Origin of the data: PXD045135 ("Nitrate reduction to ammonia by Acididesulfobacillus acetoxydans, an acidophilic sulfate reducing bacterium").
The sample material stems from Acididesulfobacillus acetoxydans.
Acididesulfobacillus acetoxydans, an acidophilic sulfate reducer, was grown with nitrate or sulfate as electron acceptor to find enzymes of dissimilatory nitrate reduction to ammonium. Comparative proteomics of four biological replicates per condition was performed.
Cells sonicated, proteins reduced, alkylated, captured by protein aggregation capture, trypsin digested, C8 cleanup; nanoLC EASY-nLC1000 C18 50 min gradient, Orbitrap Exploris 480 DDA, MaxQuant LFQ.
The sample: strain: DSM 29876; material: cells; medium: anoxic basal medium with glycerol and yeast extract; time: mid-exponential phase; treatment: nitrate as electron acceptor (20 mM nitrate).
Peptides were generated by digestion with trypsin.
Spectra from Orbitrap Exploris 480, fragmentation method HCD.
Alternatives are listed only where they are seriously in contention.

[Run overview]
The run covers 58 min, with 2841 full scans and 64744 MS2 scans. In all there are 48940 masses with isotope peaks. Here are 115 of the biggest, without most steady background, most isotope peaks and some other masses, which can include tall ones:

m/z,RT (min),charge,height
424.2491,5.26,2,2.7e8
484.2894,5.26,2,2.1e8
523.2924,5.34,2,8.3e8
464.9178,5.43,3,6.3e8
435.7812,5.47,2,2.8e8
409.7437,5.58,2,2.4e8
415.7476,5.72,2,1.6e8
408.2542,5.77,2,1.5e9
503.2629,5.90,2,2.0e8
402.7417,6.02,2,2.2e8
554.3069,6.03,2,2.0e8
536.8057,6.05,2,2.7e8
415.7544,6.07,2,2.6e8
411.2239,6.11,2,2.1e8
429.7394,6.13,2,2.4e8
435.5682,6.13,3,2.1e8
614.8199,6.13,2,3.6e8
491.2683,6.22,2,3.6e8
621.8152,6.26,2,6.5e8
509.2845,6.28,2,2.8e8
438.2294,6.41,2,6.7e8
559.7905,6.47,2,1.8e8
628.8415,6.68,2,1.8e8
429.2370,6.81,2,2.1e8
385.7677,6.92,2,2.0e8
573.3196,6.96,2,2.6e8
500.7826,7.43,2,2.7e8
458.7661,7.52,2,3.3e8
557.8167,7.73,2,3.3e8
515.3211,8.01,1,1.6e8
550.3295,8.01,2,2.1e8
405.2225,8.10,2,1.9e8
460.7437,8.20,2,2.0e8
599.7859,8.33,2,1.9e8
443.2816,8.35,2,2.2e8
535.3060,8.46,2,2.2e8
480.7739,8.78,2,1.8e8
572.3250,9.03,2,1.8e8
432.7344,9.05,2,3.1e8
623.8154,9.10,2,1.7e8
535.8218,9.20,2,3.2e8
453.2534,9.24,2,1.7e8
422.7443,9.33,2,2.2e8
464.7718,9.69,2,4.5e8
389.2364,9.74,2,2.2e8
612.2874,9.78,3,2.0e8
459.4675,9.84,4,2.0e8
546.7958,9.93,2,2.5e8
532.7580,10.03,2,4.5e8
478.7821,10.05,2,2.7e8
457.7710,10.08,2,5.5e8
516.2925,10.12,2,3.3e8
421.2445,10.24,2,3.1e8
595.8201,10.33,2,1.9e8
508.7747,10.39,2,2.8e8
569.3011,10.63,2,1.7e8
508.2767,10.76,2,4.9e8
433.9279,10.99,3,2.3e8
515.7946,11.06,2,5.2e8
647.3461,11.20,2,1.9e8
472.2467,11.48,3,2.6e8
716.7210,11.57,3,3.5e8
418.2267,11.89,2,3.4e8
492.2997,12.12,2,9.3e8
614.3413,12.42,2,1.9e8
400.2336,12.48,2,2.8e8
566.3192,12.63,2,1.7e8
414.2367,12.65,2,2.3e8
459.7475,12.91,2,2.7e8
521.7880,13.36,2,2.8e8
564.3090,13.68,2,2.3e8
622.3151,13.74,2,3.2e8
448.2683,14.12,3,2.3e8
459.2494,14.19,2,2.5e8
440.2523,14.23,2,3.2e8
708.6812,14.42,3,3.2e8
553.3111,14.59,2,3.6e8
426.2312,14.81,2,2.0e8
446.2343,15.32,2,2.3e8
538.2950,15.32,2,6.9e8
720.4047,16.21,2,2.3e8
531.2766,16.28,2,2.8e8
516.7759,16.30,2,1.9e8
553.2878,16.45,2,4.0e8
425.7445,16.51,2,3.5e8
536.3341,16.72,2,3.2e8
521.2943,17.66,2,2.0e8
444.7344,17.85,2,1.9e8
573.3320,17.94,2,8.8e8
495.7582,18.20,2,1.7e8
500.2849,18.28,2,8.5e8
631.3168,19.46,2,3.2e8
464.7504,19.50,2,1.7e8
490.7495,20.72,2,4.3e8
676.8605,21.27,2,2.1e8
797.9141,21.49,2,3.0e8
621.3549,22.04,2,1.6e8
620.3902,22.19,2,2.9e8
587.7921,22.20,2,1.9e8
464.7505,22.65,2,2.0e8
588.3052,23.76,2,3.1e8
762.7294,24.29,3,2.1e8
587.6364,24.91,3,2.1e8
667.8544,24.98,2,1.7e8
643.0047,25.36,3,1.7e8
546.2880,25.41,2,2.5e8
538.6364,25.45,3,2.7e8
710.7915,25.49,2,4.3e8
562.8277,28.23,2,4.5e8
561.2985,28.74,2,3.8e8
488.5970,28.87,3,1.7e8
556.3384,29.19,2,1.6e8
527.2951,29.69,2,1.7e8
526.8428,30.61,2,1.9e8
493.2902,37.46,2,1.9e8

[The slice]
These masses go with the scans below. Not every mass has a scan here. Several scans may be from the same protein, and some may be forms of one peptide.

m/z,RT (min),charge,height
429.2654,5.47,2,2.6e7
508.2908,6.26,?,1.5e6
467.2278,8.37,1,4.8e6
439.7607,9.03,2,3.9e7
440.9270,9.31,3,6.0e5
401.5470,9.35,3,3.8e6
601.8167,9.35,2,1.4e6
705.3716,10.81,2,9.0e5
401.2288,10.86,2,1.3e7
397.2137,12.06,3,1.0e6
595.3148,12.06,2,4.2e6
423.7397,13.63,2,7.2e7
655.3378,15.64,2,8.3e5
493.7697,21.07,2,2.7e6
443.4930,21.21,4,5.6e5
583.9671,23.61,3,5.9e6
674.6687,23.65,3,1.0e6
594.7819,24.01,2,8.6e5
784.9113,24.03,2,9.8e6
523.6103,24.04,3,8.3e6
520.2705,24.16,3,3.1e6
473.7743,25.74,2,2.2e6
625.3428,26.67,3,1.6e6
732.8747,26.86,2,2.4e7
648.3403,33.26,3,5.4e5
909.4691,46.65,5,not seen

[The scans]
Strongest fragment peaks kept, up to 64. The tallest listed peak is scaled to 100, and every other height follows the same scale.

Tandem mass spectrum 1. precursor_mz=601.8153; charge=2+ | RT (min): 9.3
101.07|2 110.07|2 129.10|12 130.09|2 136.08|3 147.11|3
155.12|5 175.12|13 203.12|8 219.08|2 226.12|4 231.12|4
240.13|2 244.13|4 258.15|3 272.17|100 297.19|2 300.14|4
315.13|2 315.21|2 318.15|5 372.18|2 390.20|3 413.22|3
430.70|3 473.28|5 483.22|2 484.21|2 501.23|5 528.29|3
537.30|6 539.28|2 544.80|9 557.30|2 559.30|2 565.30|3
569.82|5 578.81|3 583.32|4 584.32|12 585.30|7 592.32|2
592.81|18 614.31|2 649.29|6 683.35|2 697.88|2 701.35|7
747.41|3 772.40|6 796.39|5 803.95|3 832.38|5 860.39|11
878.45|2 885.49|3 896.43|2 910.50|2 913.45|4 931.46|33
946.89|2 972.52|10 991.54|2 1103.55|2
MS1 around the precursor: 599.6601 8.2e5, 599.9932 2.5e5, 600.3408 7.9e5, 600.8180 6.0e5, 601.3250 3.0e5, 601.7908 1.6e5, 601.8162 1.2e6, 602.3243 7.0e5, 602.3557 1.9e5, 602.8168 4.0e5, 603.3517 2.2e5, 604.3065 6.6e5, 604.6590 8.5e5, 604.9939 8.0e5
Annotated peaks:
175.12	y1 +R
272.17	y2 +P
772.40	y6
885.49	y7 +I
972.52	y8 +S
1103.55	y9 +M
231.12	b2 +VM
318.15	b3 +S
559.30	b5 +IQ
931.46	b8 +EKD
300.14	b3-H2O
413.22	b4-H2O
913.45	b8-H2O
203.12	a2
592.81	parent-H2O++
219.08	MS internal
240.13	EK-H2O internal
244.13	KD internal
258.15	EK internal
501.23	QEKD internal
101.07	Q immonium
Call: VMSIQEKDPR (0.99)
From: RNA polymerase sigma factor SigA (sigA, A0A8S0Y4Z0)

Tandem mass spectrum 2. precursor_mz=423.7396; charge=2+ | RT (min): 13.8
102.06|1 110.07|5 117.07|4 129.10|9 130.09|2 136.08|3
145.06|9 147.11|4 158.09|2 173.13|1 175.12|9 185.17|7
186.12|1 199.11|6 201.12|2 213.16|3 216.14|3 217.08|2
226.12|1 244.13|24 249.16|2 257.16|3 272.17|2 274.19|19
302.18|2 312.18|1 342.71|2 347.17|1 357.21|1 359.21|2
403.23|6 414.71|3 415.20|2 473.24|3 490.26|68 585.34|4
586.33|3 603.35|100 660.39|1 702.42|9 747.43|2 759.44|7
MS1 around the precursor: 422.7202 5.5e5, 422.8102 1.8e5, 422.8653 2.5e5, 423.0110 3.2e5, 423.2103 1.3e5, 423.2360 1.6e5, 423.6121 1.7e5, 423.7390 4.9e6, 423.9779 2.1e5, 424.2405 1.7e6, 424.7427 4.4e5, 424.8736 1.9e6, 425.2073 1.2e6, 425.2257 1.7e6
Annotated peaks:
175.12	y1 +R
274.19	y2 +V
403.23	y3 +E
490.26	y4 +S
603.35	y5 +L
302.18	y5++
702.42	y6 +V
759.44	y7 +G
145.06	b2 +SG
244.13	b3 +V
357.21	b4 +L
158.09	y1-NH3
257.16	y2-NH3
473.24	y4-NH3
585.34	y5-H2O
342.71	y6-H2O++
226.12	b3-H2O
117.07	a2
216.14	a3
173.13	LS-CO internal
185.17	VL-CO internal
201.12	LS internal
213.16	VL internal
217.08	SE internal
102.06	E immonium
Call: SGVLSEVR (0.99)
From: Small ribosomal subunit protein bS21 (rpsU, A0A8S0W5U5)

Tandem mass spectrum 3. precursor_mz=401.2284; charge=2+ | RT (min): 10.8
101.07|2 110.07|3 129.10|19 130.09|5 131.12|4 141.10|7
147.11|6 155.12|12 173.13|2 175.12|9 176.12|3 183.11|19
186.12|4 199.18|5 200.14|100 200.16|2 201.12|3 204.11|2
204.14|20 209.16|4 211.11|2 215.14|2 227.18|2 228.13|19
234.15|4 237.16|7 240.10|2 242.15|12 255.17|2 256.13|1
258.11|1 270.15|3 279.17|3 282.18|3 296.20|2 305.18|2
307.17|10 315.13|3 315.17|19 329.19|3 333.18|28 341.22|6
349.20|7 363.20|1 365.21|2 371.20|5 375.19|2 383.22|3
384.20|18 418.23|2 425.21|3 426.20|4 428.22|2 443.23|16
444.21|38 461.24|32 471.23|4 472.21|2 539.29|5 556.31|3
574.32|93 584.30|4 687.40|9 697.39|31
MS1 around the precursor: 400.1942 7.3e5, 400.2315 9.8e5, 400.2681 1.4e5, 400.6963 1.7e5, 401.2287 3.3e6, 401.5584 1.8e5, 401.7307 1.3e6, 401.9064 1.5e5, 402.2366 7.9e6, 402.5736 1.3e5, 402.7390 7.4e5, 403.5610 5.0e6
Annotated peaks:
147.11	y1 +K
204.14	y2 +G
333.18	y3 +E
461.24	y4 +Q
574.32	y5 +L
687.40	y6 +L
228.13	b2 +NL
341.22	b3 +L
129.10	y1-H2O
130.09	y1-NH3
186.12	y2-H2O
315.17	y3-H2O
443.23	y4-H2O
444.21	y4-NH3
556.31	y5-H2O
211.11	b2-NH3
200.14	a2
199.18	LL-CO internal
227.18	LL internal
240.10	QE-H2O internal
242.15	LQ internal
258.11	QE internal
315.13	QEG internal
371.20	LQE internal
428.22	LQEG internal
101.07	Q immonium
Call: NLLQEGK (0.99)
From: RNA polymerase sigma factor SigA (sigA, A0A8S0Y4Z0)

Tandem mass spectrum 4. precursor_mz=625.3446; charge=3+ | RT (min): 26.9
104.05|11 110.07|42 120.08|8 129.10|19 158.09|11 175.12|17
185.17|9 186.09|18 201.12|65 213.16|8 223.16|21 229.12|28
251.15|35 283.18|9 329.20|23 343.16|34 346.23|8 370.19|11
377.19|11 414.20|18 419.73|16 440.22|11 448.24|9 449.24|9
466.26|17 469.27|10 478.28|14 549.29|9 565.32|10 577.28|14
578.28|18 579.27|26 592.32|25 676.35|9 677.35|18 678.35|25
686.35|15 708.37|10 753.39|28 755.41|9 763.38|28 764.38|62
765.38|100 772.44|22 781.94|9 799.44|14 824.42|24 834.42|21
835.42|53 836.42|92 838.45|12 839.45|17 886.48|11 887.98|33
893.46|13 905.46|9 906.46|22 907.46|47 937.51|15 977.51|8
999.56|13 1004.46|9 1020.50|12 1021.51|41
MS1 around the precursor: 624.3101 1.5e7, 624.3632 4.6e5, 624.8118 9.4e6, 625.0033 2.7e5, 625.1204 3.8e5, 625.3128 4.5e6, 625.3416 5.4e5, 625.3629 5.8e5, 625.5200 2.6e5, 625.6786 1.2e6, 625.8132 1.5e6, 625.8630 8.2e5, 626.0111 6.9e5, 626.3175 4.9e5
Annotated peaks:
175.12	y1 +R
329.20	y3 +PG
466.26	y4 +H
565.32	y5 +V
753.39	y7 +GM
824.42	y8 +A
781.94	y14++
839.45	y15++ +D
887.98	y16++ +P
592.32	y16+++
838.45	b7
419.73	b7++
937.51	b8 +V
469.27	b8++
158.09	y1-NH3
104.05	M immonium
110.07	H immonium
Call: VPDERLQVLAGMVHPGR (0.99)
From: Ribosome-binding ATPase YchF (ychF, A0A8S0WVQ8)
Probable second peptide in the scan: DLNAASVEAAMR, charge 2, m/z 624.31; its peaks: b2 229.12, b3 343.16, b4 414.20, y4 448.24, y5 577.28, y6 676.35, y7 763.38, y8 834.42, y9 905.46

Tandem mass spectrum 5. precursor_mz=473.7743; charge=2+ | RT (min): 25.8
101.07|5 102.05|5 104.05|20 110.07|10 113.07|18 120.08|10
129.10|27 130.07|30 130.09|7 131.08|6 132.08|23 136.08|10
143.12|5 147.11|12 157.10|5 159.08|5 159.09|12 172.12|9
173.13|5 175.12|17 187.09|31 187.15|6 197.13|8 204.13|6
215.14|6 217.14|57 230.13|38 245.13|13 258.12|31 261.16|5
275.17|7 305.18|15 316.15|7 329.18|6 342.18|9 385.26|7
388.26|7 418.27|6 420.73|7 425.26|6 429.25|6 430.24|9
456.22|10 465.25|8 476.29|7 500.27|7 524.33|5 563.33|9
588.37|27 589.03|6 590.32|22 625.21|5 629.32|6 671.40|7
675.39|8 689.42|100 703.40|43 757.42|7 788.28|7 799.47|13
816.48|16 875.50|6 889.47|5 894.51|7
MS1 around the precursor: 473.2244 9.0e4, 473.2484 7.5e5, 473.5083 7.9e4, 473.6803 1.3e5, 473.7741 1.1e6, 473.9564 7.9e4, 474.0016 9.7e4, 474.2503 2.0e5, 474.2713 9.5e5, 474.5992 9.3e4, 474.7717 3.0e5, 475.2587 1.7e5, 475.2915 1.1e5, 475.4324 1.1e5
Annotated peaks:
147.11	y1 +K
305.18	y3 +GT
418.27	y4 +L
588.37	y6 +IG
689.42	y7 +T
875.50	y8 +W
258.12	b2 +AW
129.10	y1-H2O
130.09	y1-NH3
429.25	y8-H2O++
230.13	a2
465.25	parent-NH3++
329.18	GLGT internal
159.09	W immonium
Call: AWTIGLGTK (0.99)
From: Ribosome-binding ATPase YchF (ychF, A0A8S0WVQ8)

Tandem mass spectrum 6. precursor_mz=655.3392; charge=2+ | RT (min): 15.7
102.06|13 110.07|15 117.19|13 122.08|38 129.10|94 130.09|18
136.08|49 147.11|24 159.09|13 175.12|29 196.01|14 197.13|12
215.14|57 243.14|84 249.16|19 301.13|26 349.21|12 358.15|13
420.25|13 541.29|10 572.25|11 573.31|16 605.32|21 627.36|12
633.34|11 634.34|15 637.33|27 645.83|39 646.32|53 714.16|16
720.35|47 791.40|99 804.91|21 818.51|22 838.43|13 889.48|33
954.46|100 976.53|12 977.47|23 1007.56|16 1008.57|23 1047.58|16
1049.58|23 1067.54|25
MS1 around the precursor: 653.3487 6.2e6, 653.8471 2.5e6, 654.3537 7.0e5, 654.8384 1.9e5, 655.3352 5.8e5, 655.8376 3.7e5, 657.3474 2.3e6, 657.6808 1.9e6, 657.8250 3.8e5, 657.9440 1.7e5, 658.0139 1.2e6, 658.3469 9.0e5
Annotated peaks:
147.11	y1 +K
349.21	y3 +TT
420.25	y4 +A
605.32	y6 +NA
720.35	y7 +D
791.40	y8 +A
954.46	y9 +Y
1067.54	y10 +I
243.14	b2 +EL
129.10	y1-H2O
130.09	y1-NH3
102.06	a1
215.14	a2
646.32	parent-H2O++
136.08	Y immonium
Call: ELIYADNAATTK (0.99)
From: cysteine desulfurase (DEACI_0026, A0A8S0X786)

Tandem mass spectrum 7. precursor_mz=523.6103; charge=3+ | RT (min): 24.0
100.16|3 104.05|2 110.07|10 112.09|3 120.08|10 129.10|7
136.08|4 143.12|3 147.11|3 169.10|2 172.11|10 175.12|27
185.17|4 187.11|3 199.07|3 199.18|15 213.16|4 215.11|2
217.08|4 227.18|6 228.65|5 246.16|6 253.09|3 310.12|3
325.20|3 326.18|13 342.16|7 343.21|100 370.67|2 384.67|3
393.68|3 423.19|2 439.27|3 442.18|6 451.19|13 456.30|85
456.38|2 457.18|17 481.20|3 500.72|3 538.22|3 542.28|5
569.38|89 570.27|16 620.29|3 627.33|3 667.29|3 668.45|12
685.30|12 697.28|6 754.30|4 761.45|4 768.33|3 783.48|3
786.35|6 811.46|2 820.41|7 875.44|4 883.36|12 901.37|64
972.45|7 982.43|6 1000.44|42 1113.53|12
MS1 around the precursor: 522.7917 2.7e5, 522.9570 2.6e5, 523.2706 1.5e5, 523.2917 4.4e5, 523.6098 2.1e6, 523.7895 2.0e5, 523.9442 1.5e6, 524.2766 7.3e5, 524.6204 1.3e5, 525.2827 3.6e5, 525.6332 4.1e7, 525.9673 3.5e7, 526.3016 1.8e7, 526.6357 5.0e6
Annotated peaks:
175.12	y1 +R
246.16	y2 +A
343.21	y3 +P
172.11	y3++
456.30	y4 +I
228.65	y4++
569.38	y5 +I
668.45	y6 +V
342.16	b3 +FGH
457.18	b4 +D
570.27	b5 +I
685.30	b6 +D
786.35	b7 +T
393.68	b7++
901.37	b8 +D
451.19	b8++
1000.44	b9 +V
500.72	b9++
1113.53	b10 +I
326.18	y3-NH3
439.27	y4-NH3
667.29	b6-H2O
768.33	b7-H2O
384.67	b7-H2O++
883.36	b8-H2O
442.18	b8-H2O++
982.43	b9-H2O
542.28	a5
972.45	a9
169.10	PA internal
185.17	VI-CO internal
199.07	DT-H2O internal
199.18	II-CO internal
213.16	VI internal
217.08	DT internal
227.18	II internal
253.09	HD internal
310.12	GHD internal
481.20	HDID internal
110.07	H immonium
112.09	R-NH3 immonium
120.08	F immonium
Call: FGHDIDTDVIIPAR (0.99)
From: 3-isopropylmalate dehydratase small subunit (leuD, A0A8S0W3G7)

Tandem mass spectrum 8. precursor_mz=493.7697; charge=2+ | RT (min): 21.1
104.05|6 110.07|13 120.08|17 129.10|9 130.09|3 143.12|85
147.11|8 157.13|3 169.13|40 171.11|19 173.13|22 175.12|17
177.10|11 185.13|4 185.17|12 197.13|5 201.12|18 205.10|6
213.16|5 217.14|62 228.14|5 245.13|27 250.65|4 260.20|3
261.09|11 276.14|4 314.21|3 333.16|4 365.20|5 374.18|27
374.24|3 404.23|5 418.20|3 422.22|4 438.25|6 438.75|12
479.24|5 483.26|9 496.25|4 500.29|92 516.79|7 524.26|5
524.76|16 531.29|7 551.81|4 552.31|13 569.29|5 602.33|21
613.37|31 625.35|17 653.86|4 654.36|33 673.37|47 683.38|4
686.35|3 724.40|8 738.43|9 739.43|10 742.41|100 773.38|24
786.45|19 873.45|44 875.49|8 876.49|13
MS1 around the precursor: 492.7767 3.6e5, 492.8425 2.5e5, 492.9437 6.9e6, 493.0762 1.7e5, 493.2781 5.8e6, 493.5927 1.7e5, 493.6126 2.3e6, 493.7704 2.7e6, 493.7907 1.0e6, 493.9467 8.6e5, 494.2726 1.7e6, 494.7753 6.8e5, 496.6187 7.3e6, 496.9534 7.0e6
Annotated peaks:
175.12	y1 +R
500.29	y4 +PVE
250.65	y4++
613.37	y5 +I
742.41	y6 +E
873.45	y7 +M
245.13	b2 +IM
374.18	b3 +E
483.26	y4-NH3
724.40	y6-H2O
217.14	a2
169.13	PV-CO internal
197.13	PV internal
261.09	ME internal
104.05	M immonium
Call: IMEIPVER (0.90)
From: RNA polymerase sigma factor SigA (sigA, A0A8S0Y4Z0)
Probable second peptide in the scan: GLGFAGVHIGGHNIK, charge 3, m/z 492.94; its peaks: y1 147.11, b2 171.11, b3 228.14, y2 260.20, b7 602.33, y6 625.35, y7 738.43, y8 875.49

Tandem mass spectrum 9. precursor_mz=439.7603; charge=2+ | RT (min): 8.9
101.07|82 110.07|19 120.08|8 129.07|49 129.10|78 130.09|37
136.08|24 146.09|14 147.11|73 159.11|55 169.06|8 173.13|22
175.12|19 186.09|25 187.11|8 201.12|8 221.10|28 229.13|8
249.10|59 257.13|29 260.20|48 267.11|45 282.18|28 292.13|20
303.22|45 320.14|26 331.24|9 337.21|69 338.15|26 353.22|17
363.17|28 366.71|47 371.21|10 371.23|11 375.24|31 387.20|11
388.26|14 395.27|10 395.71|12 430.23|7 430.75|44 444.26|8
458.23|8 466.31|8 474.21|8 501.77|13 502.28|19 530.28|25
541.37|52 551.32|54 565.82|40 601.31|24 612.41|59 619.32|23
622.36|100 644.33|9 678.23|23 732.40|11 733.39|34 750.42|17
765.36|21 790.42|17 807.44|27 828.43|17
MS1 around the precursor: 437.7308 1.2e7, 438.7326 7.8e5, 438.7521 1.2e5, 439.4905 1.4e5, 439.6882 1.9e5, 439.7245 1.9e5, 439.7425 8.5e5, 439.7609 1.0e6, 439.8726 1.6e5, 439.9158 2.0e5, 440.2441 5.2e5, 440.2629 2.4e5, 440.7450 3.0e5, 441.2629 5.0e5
Annotated peaks:
147.11	y1 +K
260.20	y2 +I
331.24	y3 +A
541.37	y5 +PL
612.41	y6 +A
375.24	y7++ +H
267.11	b2 +EH
338.15	b3 +A
619.32	b6 +PLA
732.40	b7 +I
366.71	b7++
129.10	y1-H2O
130.09	y1-NH3
249.10	b2-H2O
320.14	b3-H2O
530.28	b5-H2O
601.31	b6-H2O
430.75	parent-H2O++
282.18	APL internal
353.22	APLA internal
395.27	PLAI internal
110.07	H immonium
Call: EHAPLAIK (0.99)
From: 3-isopropylmalate dehydratase small subunit (leuD, A0A8S0W3G7)
Probable second peptide in the scan: AGQAYQIK, charge 2, m/z 439.74; its peaks: b2 129.07, b3 257.13, y3 388.26, y4 551.32, y5 622.36, y6 750.42, y7 807.44

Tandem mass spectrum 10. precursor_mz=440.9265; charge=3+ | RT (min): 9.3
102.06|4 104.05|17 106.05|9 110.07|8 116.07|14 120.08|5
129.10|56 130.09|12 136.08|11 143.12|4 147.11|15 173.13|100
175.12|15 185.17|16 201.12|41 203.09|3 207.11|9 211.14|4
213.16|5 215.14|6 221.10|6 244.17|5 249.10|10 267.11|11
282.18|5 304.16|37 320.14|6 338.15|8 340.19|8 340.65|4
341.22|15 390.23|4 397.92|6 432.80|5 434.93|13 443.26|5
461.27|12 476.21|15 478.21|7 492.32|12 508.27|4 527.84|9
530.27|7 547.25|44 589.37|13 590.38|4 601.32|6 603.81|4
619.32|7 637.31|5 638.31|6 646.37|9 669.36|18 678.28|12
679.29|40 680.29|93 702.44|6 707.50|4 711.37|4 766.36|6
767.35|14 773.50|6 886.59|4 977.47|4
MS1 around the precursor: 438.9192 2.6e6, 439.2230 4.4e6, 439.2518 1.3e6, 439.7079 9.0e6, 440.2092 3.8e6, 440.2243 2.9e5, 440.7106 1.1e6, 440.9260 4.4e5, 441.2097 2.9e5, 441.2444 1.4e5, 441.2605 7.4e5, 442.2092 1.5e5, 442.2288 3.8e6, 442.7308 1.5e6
Against scan 9, this peptide measures about 442.25 Da heavier. The peaks in common include scan 9's b2, b3, b6 and y1. Moved by the same mass: scan 9's y2 to 702.44 (y7 here), y3 to 773.50 (y8 here).
Annotated peaks:
147.11	y1 +K
390.23	y4 +SGV
461.27	y5 +A
589.37	y6 +K
702.44	y7 +I
773.50	y8 +A
492.32	y10++ +PL
527.84	y11++ +A
397.92	y12+++ +H
267.11	b2 +EH
338.15	b3 +A
619.32	b6 +PLA
129.10	y1-H2O
130.09	y1-NH3
443.26	y5-H2O
249.10	b2-H2O
320.14	b3-H2O
530.27	b5-H2O
601.32	b6-H2O
102.06	a1
434.93	parent-H2O+++
110.07	H immonium
Call: EHAPLAIKASGVK (0.99)
From: 3-isopropylmalate dehydratase small subunit (leuD, A0A8S0W3G7)

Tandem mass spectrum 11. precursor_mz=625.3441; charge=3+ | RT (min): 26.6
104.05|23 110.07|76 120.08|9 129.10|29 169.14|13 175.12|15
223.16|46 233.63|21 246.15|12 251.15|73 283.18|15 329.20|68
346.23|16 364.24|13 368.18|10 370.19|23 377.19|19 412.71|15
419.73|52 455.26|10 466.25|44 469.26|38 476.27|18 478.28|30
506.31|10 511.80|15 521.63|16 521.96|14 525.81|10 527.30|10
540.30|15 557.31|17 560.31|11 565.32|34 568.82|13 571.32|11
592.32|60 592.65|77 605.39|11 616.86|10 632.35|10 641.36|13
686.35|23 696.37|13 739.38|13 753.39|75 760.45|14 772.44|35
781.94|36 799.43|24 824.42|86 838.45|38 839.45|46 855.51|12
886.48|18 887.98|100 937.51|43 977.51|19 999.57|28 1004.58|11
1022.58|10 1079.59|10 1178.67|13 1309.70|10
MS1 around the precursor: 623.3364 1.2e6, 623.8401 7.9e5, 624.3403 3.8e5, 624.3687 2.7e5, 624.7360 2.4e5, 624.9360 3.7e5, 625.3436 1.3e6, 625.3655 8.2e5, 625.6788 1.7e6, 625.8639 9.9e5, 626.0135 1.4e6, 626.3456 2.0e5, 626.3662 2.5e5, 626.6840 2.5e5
Same precursor as scan 4 and at about the same time. Recurring here: that scan's y4, y5, y7, y8, y14++, y15++, y16++ and y16+++.
Annotated peaks:
175.12	y1 +R
329.20	y3 +PG
466.25	y4 +H
233.63	y4++
565.32	y5 +V
696.37	y6 +M
753.39	y7 +G
377.19	y7++
824.42	y8 +A
412.71	y8++
781.94	y14++
521.63	y14+++
839.45	y15++ +D
887.98	y16++ +P
592.32	y16+++
838.45	b7
419.73	b7++
937.51	b8 +V
469.26	b8++
525.81	b9++ +L
1178.67	b11 +AG
1309.70	b12 +M
169.14	a2
368.18	MVH internal
739.38	PDERLQ internal
104.05	M immonium
110.07	H immonium
592.65	y16+++ isotope
Call: VPDERLQVLAGMVHPGR (0.99)
From: Ribosome-binding ATPase YchF (ychF, A0A8S0WVQ8)
Probable second peptide in the scan: HLLNPGKIMNL, charge 2, m/z 625.37; its peaks: y2 246.15, b2 251.15, b3 364.24, b4 478.28, b6 632.35, b7 760.45, y7 772.44, y8 886.48, y9 999.57

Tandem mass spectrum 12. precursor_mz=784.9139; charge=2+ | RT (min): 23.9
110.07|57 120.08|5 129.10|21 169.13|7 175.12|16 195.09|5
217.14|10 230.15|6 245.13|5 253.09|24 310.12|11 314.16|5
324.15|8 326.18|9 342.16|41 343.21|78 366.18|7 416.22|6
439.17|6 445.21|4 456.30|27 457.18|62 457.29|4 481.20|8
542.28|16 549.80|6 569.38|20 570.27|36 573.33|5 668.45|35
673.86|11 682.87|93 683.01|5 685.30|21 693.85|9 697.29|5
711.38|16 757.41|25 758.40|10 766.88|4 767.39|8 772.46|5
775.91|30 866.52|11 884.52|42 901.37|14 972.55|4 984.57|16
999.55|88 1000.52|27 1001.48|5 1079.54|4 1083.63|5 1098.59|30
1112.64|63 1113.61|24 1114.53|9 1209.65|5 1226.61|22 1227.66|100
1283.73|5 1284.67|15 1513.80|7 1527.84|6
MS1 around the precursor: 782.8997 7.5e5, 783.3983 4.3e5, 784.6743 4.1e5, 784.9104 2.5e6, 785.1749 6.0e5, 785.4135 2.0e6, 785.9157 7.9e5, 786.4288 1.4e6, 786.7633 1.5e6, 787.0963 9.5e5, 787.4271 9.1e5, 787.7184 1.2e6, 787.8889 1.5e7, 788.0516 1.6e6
Same neutral mass as scan 7, in a different charge state and at about the same time. Shared peaks include scan 7's b5, b6, b8, y1, y3, y4, y5 and y6.
Annotated peaks:
175.12	y1 +R
343.21	y3 +PA
456.30	y4 +I
569.38	y5 +I
668.45	y6 +V
884.52	y8 +TD
999.55	y9 +D
1112.64	y10 +I
1227.66	y11 +D
682.87	y12++ +H
711.38	y13++ +G
342.16	b3 +FGH
457.18	b4 +D
570.27	b5 +I
685.30	b6 +D
901.37	b8 +TD
1226.61	b11 +VII
326.18	y3-NH3
866.52	y8-H2O
1209.65	y11-H2O
673.86	y12-H2O++
324.15	b3-H2O
439.17	b4-H2O
314.16	a3
542.28	a5
775.91	parent-H2O++
195.09	GH internal
253.09	HD internal
310.12	GHD internal
481.20	HDID internal
110.07	H immonium
120.08	F immonium
Call: FGHDIDTDVIIPAR (0.99)
From: 3-isopropylmalate dehydratase small subunit (leuD, A0A8S0W3G7)

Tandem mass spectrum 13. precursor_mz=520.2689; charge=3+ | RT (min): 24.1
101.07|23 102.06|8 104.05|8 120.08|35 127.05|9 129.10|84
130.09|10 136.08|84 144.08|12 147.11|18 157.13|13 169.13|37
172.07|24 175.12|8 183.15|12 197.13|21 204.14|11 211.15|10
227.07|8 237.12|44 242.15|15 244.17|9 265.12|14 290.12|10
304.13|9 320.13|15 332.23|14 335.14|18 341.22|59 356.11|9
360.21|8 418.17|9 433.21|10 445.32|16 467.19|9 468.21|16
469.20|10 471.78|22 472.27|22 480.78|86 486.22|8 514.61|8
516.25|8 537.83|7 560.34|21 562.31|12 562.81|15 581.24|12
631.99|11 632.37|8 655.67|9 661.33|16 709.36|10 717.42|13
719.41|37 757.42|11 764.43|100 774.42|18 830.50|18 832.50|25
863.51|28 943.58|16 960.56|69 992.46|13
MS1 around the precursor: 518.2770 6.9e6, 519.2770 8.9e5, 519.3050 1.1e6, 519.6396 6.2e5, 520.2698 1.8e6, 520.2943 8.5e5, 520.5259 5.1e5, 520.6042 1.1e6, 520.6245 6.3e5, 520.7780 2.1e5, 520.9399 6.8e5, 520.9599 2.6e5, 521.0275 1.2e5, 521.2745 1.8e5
Annotated peaks:
147.11	y1 +K
204.14	y2 +G
332.23	y3 +K
445.32	y4 +L
560.34	y5 +D
764.43	y7 +GF
863.51	y8 +V
960.56	y9 +P
480.78	y9++
562.31	y10++ +Y
172.07	b2 +NG
335.14	b3 +Y
129.10	y1-H2O
130.09	y1-NH3
471.78	y9-H2O++
472.27	y9-NH3++
418.17	b4-H2O
581.24	b5-H2O
144.08	a2
169.13	PV-CO internal
197.13	PV internal
237.12	YT-CO internal
265.12	YT internal
320.13	GFD internal
433.21	GFDL internal
516.25	PVGFD internal
120.08	F immonium
136.08	Y immonium
562.81	y10++ isotope
Call: NGYTYPVGFDLKGK (0.99)
From: Peroxiredoxin (DEACI_2586, A0A8S0Y3B6)
Probable second peptide in the scan: QDELLQISYKPPK, charge 3, m/z 520.29; its peaks: y2 244.17, y3 341.22, b4 486.22, y6 719.41, y7 832.50

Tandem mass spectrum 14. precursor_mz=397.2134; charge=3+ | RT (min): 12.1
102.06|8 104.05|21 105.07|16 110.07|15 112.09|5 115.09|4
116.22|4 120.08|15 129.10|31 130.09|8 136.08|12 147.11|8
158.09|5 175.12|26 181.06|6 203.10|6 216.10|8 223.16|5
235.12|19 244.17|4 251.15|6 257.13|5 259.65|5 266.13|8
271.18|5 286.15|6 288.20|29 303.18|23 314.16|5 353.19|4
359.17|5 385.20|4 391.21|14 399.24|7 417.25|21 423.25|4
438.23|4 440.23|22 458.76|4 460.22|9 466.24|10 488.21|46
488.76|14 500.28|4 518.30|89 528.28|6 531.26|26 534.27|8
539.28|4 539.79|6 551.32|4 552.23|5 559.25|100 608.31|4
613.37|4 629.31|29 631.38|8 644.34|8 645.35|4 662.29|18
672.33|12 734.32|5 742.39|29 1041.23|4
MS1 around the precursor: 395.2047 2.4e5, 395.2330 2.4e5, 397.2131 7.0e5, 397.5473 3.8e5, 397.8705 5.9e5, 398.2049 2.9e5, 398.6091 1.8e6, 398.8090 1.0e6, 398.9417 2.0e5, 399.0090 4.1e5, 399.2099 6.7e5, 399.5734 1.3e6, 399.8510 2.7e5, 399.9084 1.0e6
Annotated peaks:
175.12	y1 +R
288.20	y2 +L
417.25	y3 +E
518.30	y4 +T
259.65	y4++
631.38	y5 +I
359.17	b3 +SRD
488.21	b4 +E
559.25	b5 +A
672.33	b6 +I
158.09	y1-NH3
271.18	y2-NH3
399.24	y3-H2O
500.28	y4-H2O
613.37	y5-H2O
460.22	a4
644.34	a6
391.21	parent-H2O+++
102.06	E immonium
112.09	R-NH3 immonium
Call: SRDEAITELR (0.99)
From: Cyclic di-GMP phosphodiesterase response regulator RpfG (DEACI_0149, A0A8S0VVH9)

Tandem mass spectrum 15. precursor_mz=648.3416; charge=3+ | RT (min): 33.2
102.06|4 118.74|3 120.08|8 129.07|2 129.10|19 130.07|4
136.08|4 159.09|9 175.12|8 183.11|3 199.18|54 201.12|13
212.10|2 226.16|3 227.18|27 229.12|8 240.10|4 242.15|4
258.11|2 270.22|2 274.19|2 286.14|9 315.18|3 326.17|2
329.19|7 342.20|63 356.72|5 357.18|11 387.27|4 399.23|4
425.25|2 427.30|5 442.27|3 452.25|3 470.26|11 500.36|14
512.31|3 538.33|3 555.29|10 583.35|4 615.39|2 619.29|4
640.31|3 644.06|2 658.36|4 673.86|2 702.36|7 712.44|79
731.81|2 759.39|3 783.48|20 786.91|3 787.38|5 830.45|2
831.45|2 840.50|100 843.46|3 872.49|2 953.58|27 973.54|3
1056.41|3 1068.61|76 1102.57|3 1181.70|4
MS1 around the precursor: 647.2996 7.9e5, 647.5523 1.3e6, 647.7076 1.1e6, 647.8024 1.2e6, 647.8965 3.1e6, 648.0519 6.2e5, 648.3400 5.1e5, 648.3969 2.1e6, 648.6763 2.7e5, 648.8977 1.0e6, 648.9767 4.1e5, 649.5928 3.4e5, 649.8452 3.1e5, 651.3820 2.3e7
Annotated peaks:
658.36	y5
759.39	y6 +T
872.49	y7 +L
973.54	y8 +T
1102.57	y9 +E
786.91	y13++
843.46	y14++ +L
258.11	b2 +EQ
129.10	y1-H2O
130.07	y2-NH3++
240.10	b2-H2O
102.06	a1
Call: EQLEEVLETLTPREEK (0.90)
From: RNA polymerase sigma factor SigA (sigA, A0A8S0Y4Z0)
Probable second peptide in the scan: LLDLGAPDIIVR, charge 2, m/z 647.90; its peaks: y1 175.12, b2 227.18, y2 274.19, b3 342.20, y3 387.27, y4 500.36, b5 512.31, b6 583.35, y5 615.39, y6 712.44, y7 783.48, y8 840.50, y9 953.58, y10 1068.61

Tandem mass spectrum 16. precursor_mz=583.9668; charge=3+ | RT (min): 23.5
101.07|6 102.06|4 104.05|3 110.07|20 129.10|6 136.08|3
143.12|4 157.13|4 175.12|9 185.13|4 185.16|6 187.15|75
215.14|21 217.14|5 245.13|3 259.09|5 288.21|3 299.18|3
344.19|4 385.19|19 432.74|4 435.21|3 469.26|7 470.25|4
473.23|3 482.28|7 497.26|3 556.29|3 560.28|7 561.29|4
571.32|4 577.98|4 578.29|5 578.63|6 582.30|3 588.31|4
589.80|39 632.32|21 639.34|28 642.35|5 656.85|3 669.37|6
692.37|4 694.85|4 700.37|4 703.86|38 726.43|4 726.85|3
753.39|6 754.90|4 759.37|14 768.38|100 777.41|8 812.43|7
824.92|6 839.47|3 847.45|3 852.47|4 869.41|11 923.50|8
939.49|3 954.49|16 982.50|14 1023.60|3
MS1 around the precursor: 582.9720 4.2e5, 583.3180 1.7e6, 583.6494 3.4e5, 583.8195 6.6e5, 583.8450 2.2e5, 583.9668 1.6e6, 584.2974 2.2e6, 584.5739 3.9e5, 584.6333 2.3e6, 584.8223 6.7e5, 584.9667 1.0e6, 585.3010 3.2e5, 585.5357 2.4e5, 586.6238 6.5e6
Annotated peaks:
175.12	y1 +R
432.74	y7++
497.26	y8++ +E
561.29	y9++ +Q
589.80	y10++ +G
639.34	y11++ +V
703.86	y12++ +E
768.38	y13++ +E
824.92	y14++ +L
215.14	b2 +TL
344.19	b3 +E
473.23	b4 +E
700.37	y6-NH3
847.45	y7-NH3
694.85	y12-H2O++
759.37	y13-H2O++
187.15	a2
578.29	parent-NH3+++
259.09	EE internal
101.07	Q immonium
102.06	E immonium
578.63	parent-NH3+++ isotope
Call: TLEEVGQEFGVTRER (0.99)
From: RNA polymerase sigma factor SigA (sigA, A0A8S0Y4Z0)
Probable second peptide in the scan: AARPGETEGIHYFFR, charge 3, m/z 584.30; its peaks: b3 299.18, y3 469.26, b6 582.30, y4 632.32, b9 869.41, y7 939.49, b10 982.50

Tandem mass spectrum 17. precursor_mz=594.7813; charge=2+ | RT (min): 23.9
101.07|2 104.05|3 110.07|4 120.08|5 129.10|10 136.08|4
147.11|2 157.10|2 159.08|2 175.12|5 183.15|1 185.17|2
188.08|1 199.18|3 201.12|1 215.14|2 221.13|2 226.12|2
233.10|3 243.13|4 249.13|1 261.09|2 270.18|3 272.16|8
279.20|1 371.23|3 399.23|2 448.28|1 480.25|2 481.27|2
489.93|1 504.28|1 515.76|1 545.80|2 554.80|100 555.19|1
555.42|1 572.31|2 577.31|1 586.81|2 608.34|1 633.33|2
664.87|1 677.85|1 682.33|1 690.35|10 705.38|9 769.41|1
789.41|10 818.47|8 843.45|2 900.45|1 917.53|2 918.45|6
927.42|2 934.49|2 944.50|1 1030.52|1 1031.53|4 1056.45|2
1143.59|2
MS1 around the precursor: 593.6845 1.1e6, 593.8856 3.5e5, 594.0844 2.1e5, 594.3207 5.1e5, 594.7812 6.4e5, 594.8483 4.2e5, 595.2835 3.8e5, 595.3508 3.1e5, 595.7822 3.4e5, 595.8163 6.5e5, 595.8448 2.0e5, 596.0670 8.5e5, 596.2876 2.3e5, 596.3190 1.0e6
Annotated peaks: none made
Call: not identified
Part of the spectrum fits: GVLEVGEESLR, charge 2, m/z 594.32; its peaks: b2 157.10, y1 175.12, b3 270.18, y6 690.35, y7 789.41, y8 918.45, y9 1031.53

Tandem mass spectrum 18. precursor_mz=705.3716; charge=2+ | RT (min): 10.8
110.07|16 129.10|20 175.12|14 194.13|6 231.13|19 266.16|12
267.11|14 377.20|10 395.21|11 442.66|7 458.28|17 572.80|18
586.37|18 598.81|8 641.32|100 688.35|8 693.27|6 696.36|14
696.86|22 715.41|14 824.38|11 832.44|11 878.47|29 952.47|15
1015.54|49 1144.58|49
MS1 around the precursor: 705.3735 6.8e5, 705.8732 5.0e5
Annotated peaks:
175.12	y1 +R
458.28	y4 +PSV
586.37	y5 +K
715.41	y6 +E
878.47	y7 +Y
1015.54	y8 +H
1144.58	y9 +E
572.80	y9++
641.32	y10++ +H
266.16	b2 +KH
395.21	b3 +E
824.38	b6 +HYE
952.47	b7 +K
377.20	b3-H2O
696.36	parent-H2O++
696.86	parent-NH3++
267.11	HE internal
110.07	H immonium
Call: KHEHYEKPSVR (0.99)
From: Small ribosomal subunit protein bS21 (rpsU, A0A8S0W5U5)

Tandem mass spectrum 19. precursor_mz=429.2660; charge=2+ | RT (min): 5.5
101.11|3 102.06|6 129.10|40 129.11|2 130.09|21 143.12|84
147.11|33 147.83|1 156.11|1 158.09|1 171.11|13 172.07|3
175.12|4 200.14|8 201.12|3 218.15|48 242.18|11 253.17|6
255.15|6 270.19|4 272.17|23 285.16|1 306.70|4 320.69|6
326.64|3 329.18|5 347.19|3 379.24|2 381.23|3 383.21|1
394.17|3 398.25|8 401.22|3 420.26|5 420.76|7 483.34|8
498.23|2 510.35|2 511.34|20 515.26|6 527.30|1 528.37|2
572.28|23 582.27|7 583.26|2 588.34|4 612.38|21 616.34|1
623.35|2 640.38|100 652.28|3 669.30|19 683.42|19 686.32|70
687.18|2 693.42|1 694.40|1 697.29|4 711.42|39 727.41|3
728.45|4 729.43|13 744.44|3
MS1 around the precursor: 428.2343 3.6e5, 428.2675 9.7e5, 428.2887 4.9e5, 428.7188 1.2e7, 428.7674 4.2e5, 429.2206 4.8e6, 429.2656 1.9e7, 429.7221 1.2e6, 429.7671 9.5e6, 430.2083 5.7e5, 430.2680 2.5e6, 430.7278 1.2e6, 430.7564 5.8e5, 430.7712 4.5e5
Annotated peaks:
147.11	y1 +K
218.15	y2 +A
347.19	y3 +E
588.34	y5 +QI
744.44	y6 +R
270.19	b2 +IR
398.25	b3 +Q
511.34	b4 +I
640.38	b5 +E
320.69	b5++
711.42	b6 +A
129.10	y1-H2O
130.09	y1-NH3
200.14	y2-H2O
201.12	y2-NH3
329.18	y3-H2O
727.41	y6-NH3
253.17	b2-NH3
381.23	b3-NH3
623.35	b5-NH3
483.34	a4
612.38	a5
683.42	a6
420.26	parent-H2O++
420.76	parent-NH3++
527.30	RQIE internal
101.11	K immonium
102.06	E immonium
129.11	R immonium
Call: IRQIEAK (0.99)
From: RNA polymerase sigma factor SigA (sigA, A0A8S0Y4Z0)
Probable second peptide in the scan: GINGNEPR, charge 2, m/z 428.72; its peaks: b2 171.11, y1 175.12, y2 272.17, b3 285.16, y3 401.22, y5 572.28, y6 686.32

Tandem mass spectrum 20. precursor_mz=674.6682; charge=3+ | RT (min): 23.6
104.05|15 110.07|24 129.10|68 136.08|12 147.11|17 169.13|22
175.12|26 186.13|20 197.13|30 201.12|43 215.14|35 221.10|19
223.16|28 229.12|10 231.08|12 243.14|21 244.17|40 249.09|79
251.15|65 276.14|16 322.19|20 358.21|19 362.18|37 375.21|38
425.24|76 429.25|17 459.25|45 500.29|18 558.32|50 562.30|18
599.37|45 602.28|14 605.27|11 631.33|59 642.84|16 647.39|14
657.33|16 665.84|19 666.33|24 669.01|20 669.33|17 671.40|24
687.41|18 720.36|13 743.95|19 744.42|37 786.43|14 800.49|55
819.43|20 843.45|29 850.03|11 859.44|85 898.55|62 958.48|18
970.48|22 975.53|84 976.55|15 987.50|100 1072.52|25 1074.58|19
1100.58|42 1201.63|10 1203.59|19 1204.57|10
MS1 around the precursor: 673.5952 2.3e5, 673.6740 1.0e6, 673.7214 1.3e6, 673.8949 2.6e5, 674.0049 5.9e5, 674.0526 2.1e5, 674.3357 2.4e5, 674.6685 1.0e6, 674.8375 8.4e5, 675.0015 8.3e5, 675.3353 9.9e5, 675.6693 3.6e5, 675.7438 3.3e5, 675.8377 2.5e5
Annotated peaks:
175.12	y1 +R
322.19	y2 +F
459.25	y3 +H
558.32	y4 +V
671.40	y5 +I
786.43	y6 +D
843.45	y7 +G
958.48	y8 +D
1072.52	y9 +N
602.28	y10++ +M
243.14	b2 +LE
720.36	b6
819.43	b7 +V
215.14	a2
104.05	M immonium
110.07	H immonium
136.08	Y immonium
Call: LEGKEYVMNDGDIVHFR (0.99)
From: Ribosome-binding ATPase YchF (ychF, A0A8S0WVQ8)

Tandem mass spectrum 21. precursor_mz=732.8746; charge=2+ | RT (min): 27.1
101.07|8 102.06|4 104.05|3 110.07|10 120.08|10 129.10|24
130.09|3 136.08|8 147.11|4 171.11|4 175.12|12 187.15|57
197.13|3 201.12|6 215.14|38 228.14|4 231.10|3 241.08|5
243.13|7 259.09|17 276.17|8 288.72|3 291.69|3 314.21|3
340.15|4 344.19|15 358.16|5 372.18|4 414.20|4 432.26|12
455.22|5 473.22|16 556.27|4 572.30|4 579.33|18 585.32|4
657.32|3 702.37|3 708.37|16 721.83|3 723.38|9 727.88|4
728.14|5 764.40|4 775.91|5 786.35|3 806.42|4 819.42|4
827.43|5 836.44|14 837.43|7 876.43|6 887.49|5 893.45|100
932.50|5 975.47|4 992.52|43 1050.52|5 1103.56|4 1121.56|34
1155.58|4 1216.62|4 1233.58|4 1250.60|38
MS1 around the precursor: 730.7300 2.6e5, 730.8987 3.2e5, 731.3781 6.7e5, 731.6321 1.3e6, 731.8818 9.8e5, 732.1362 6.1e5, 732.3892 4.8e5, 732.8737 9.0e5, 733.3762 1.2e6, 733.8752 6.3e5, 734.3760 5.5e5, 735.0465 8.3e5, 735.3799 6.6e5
Relative to scan 16, the neutral mass is about 285.14 Da lighter. Recurring here: that scan's b2, b3, b4 and y1.
Annotated peaks:
175.12	y1 +R
276.17	y2 +T
432.26	y4 +GV
579.33	y5 +F
708.37	y6 +E
836.44	y7 +Q
893.45	y8 +G
992.52	y9 +V
1121.56	y10 +E
1250.60	y11 +E
215.14	b2 +TL
344.19	b3 +E
473.22	b4 +E
572.30	b5 +V
819.42	y7-NH3
876.43	y8-NH3
1103.56	y10-H2O
1233.58	y11-NH3
197.13	b2-H2O
455.22	b4-H2O
187.15	a2
201.12	VT internal
231.10	EE-CO internal
241.08	EE-H2O internal
243.13	LE internal
259.09	EE internal
340.15	EEV-H2O internal
358.16	EEV internal
372.18	LEE internal
414.20	EVGQ internal
101.07	Q immonium
102.06	E immonium
120.08	F immonium
Call: TLEEVGQEFGVTR (0.99)
From: RNA polymerase sigma factor SigA (sigA, A0A8S0Y4Z0)

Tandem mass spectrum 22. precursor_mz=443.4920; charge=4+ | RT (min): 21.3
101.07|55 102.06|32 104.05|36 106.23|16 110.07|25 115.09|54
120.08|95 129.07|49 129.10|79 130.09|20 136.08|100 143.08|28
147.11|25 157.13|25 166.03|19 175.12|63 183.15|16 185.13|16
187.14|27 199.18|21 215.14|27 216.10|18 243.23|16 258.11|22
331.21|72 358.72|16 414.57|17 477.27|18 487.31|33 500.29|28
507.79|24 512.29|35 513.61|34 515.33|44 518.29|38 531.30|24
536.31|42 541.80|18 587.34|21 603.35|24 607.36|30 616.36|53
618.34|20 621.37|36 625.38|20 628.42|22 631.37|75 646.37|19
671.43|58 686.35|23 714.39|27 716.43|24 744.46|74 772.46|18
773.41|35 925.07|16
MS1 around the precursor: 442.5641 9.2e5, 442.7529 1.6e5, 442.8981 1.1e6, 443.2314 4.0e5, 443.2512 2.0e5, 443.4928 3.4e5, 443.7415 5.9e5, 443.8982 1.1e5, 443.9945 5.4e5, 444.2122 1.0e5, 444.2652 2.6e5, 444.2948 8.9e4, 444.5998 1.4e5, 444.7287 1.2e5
Annotated peaks:
175.12	y1 +R
512.29	y4 +SHI
625.38	y5 +L
772.46	y6 +F
507.79	y8++ +NK
536.31	y9++ +G
621.37	y11++ +GL
414.57	y11+++
714.39	y13++ +GE
129.07	b2 +GA
216.10	b3 +S
607.36	y5-H2O
101.07	a2
102.06	E immonium
110.07	H immonium
120.08	F immonium
Call: GASQGEGLGNKFLSHIR (0.99)
From: Ribosome-binding ATPase YchF (ychF, A0A8S0WVQ8)

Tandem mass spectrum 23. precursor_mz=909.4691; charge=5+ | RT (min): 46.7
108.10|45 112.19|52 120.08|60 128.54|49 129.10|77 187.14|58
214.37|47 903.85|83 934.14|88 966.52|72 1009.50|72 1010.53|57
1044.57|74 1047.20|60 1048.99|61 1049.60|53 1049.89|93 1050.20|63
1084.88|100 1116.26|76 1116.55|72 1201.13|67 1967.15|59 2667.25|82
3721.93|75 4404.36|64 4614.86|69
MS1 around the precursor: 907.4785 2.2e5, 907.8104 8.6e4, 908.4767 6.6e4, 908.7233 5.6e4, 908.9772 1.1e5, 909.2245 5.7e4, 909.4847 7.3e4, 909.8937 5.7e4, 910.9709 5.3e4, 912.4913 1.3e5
Annotated peaks: none made
Call: unassigned

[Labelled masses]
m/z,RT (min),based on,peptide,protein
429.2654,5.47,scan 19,IRQIEAK,sigA
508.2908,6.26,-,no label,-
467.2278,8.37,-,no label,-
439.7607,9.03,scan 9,EHAPLAIK,leuD
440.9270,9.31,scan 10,EHAPLAIKASGVK,leuD
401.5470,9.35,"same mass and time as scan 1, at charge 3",VMSIQEKDPR,sigA
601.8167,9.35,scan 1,VMSIQEKDPR,sigA
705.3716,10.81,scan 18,KHEHYEKPSVR,rpsU
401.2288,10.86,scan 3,NLLQEGK,sigA
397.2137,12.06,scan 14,SRDEAITELR,Cyclic di-GMP phosphodiesterase response regulator RpfG (A0A8S0VVH9)
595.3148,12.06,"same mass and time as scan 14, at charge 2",SRDEAITELR,Cyclic di-GMP phosphodiesterase response regulator RpfG (A0A8S0VVH9)
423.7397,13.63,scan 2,SGVLSEVR,rpsU
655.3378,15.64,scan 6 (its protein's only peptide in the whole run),ELIYADNAATTK,cysteine desulfurase (A0A8S0X786) (rests on one peptide)
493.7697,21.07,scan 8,IMEIPVER,sigA
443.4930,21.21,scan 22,GASQGEGLGNKFLSHIR,ychF
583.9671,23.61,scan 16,TLEEVGQEFGVTRER,sigA
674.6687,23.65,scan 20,LEGKEYVMNDGDIVHFR,ychF
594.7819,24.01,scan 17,no label,-
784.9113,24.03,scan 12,FGHDIDTDVIIPAR,leuD
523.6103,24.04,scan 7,FGHDIDTDVIIPAR,leuD
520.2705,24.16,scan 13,NGYTYPVGFDLKGK,Peroxiredoxin (A0A8S0Y3B6)
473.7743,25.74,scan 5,AWTIGLGTK,ychF
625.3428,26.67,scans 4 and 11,VPDERLQVLAGMVHPGR,ychF
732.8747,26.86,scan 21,TLEEVGQEFGVTR,sigA
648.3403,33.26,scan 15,EQLEEVLETLTPREEK,sigA
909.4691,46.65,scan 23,no label,-

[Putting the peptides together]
- Scans 1, 3, 8, 15, 16, 19 and 21: 7 peptides of RNA polymerase sigma factor SigA (sigA, A0A8S0Y4Z0). These scans cover residues 6-15, 33-39, 269-276, 325-340 and 355-376 of its 395 residues.
- Scans 2 and 18: 2 peptides of Small ribosomal subunit protein bS21 (rpsU, A0A8S0W5U5). These scans cover residues 26-44 of its 58 residues.
- Scans 4, 5, 11, 20 and 22: 4 peptides of Ribosome-binding ATPase YchF (ychF, A0A8S0WVQ8). These scans cover residues 46-62, 79-95, 295-303 and 347-363 of its 366 residues.
- Scans 7, 9, 10 and 12: 3 peptides of 3-isopropylmalate dehydratase small subunit (leuD, A0A8S0W3G7). These scans cover residues 7-20 and 65-77 of its 162 residues.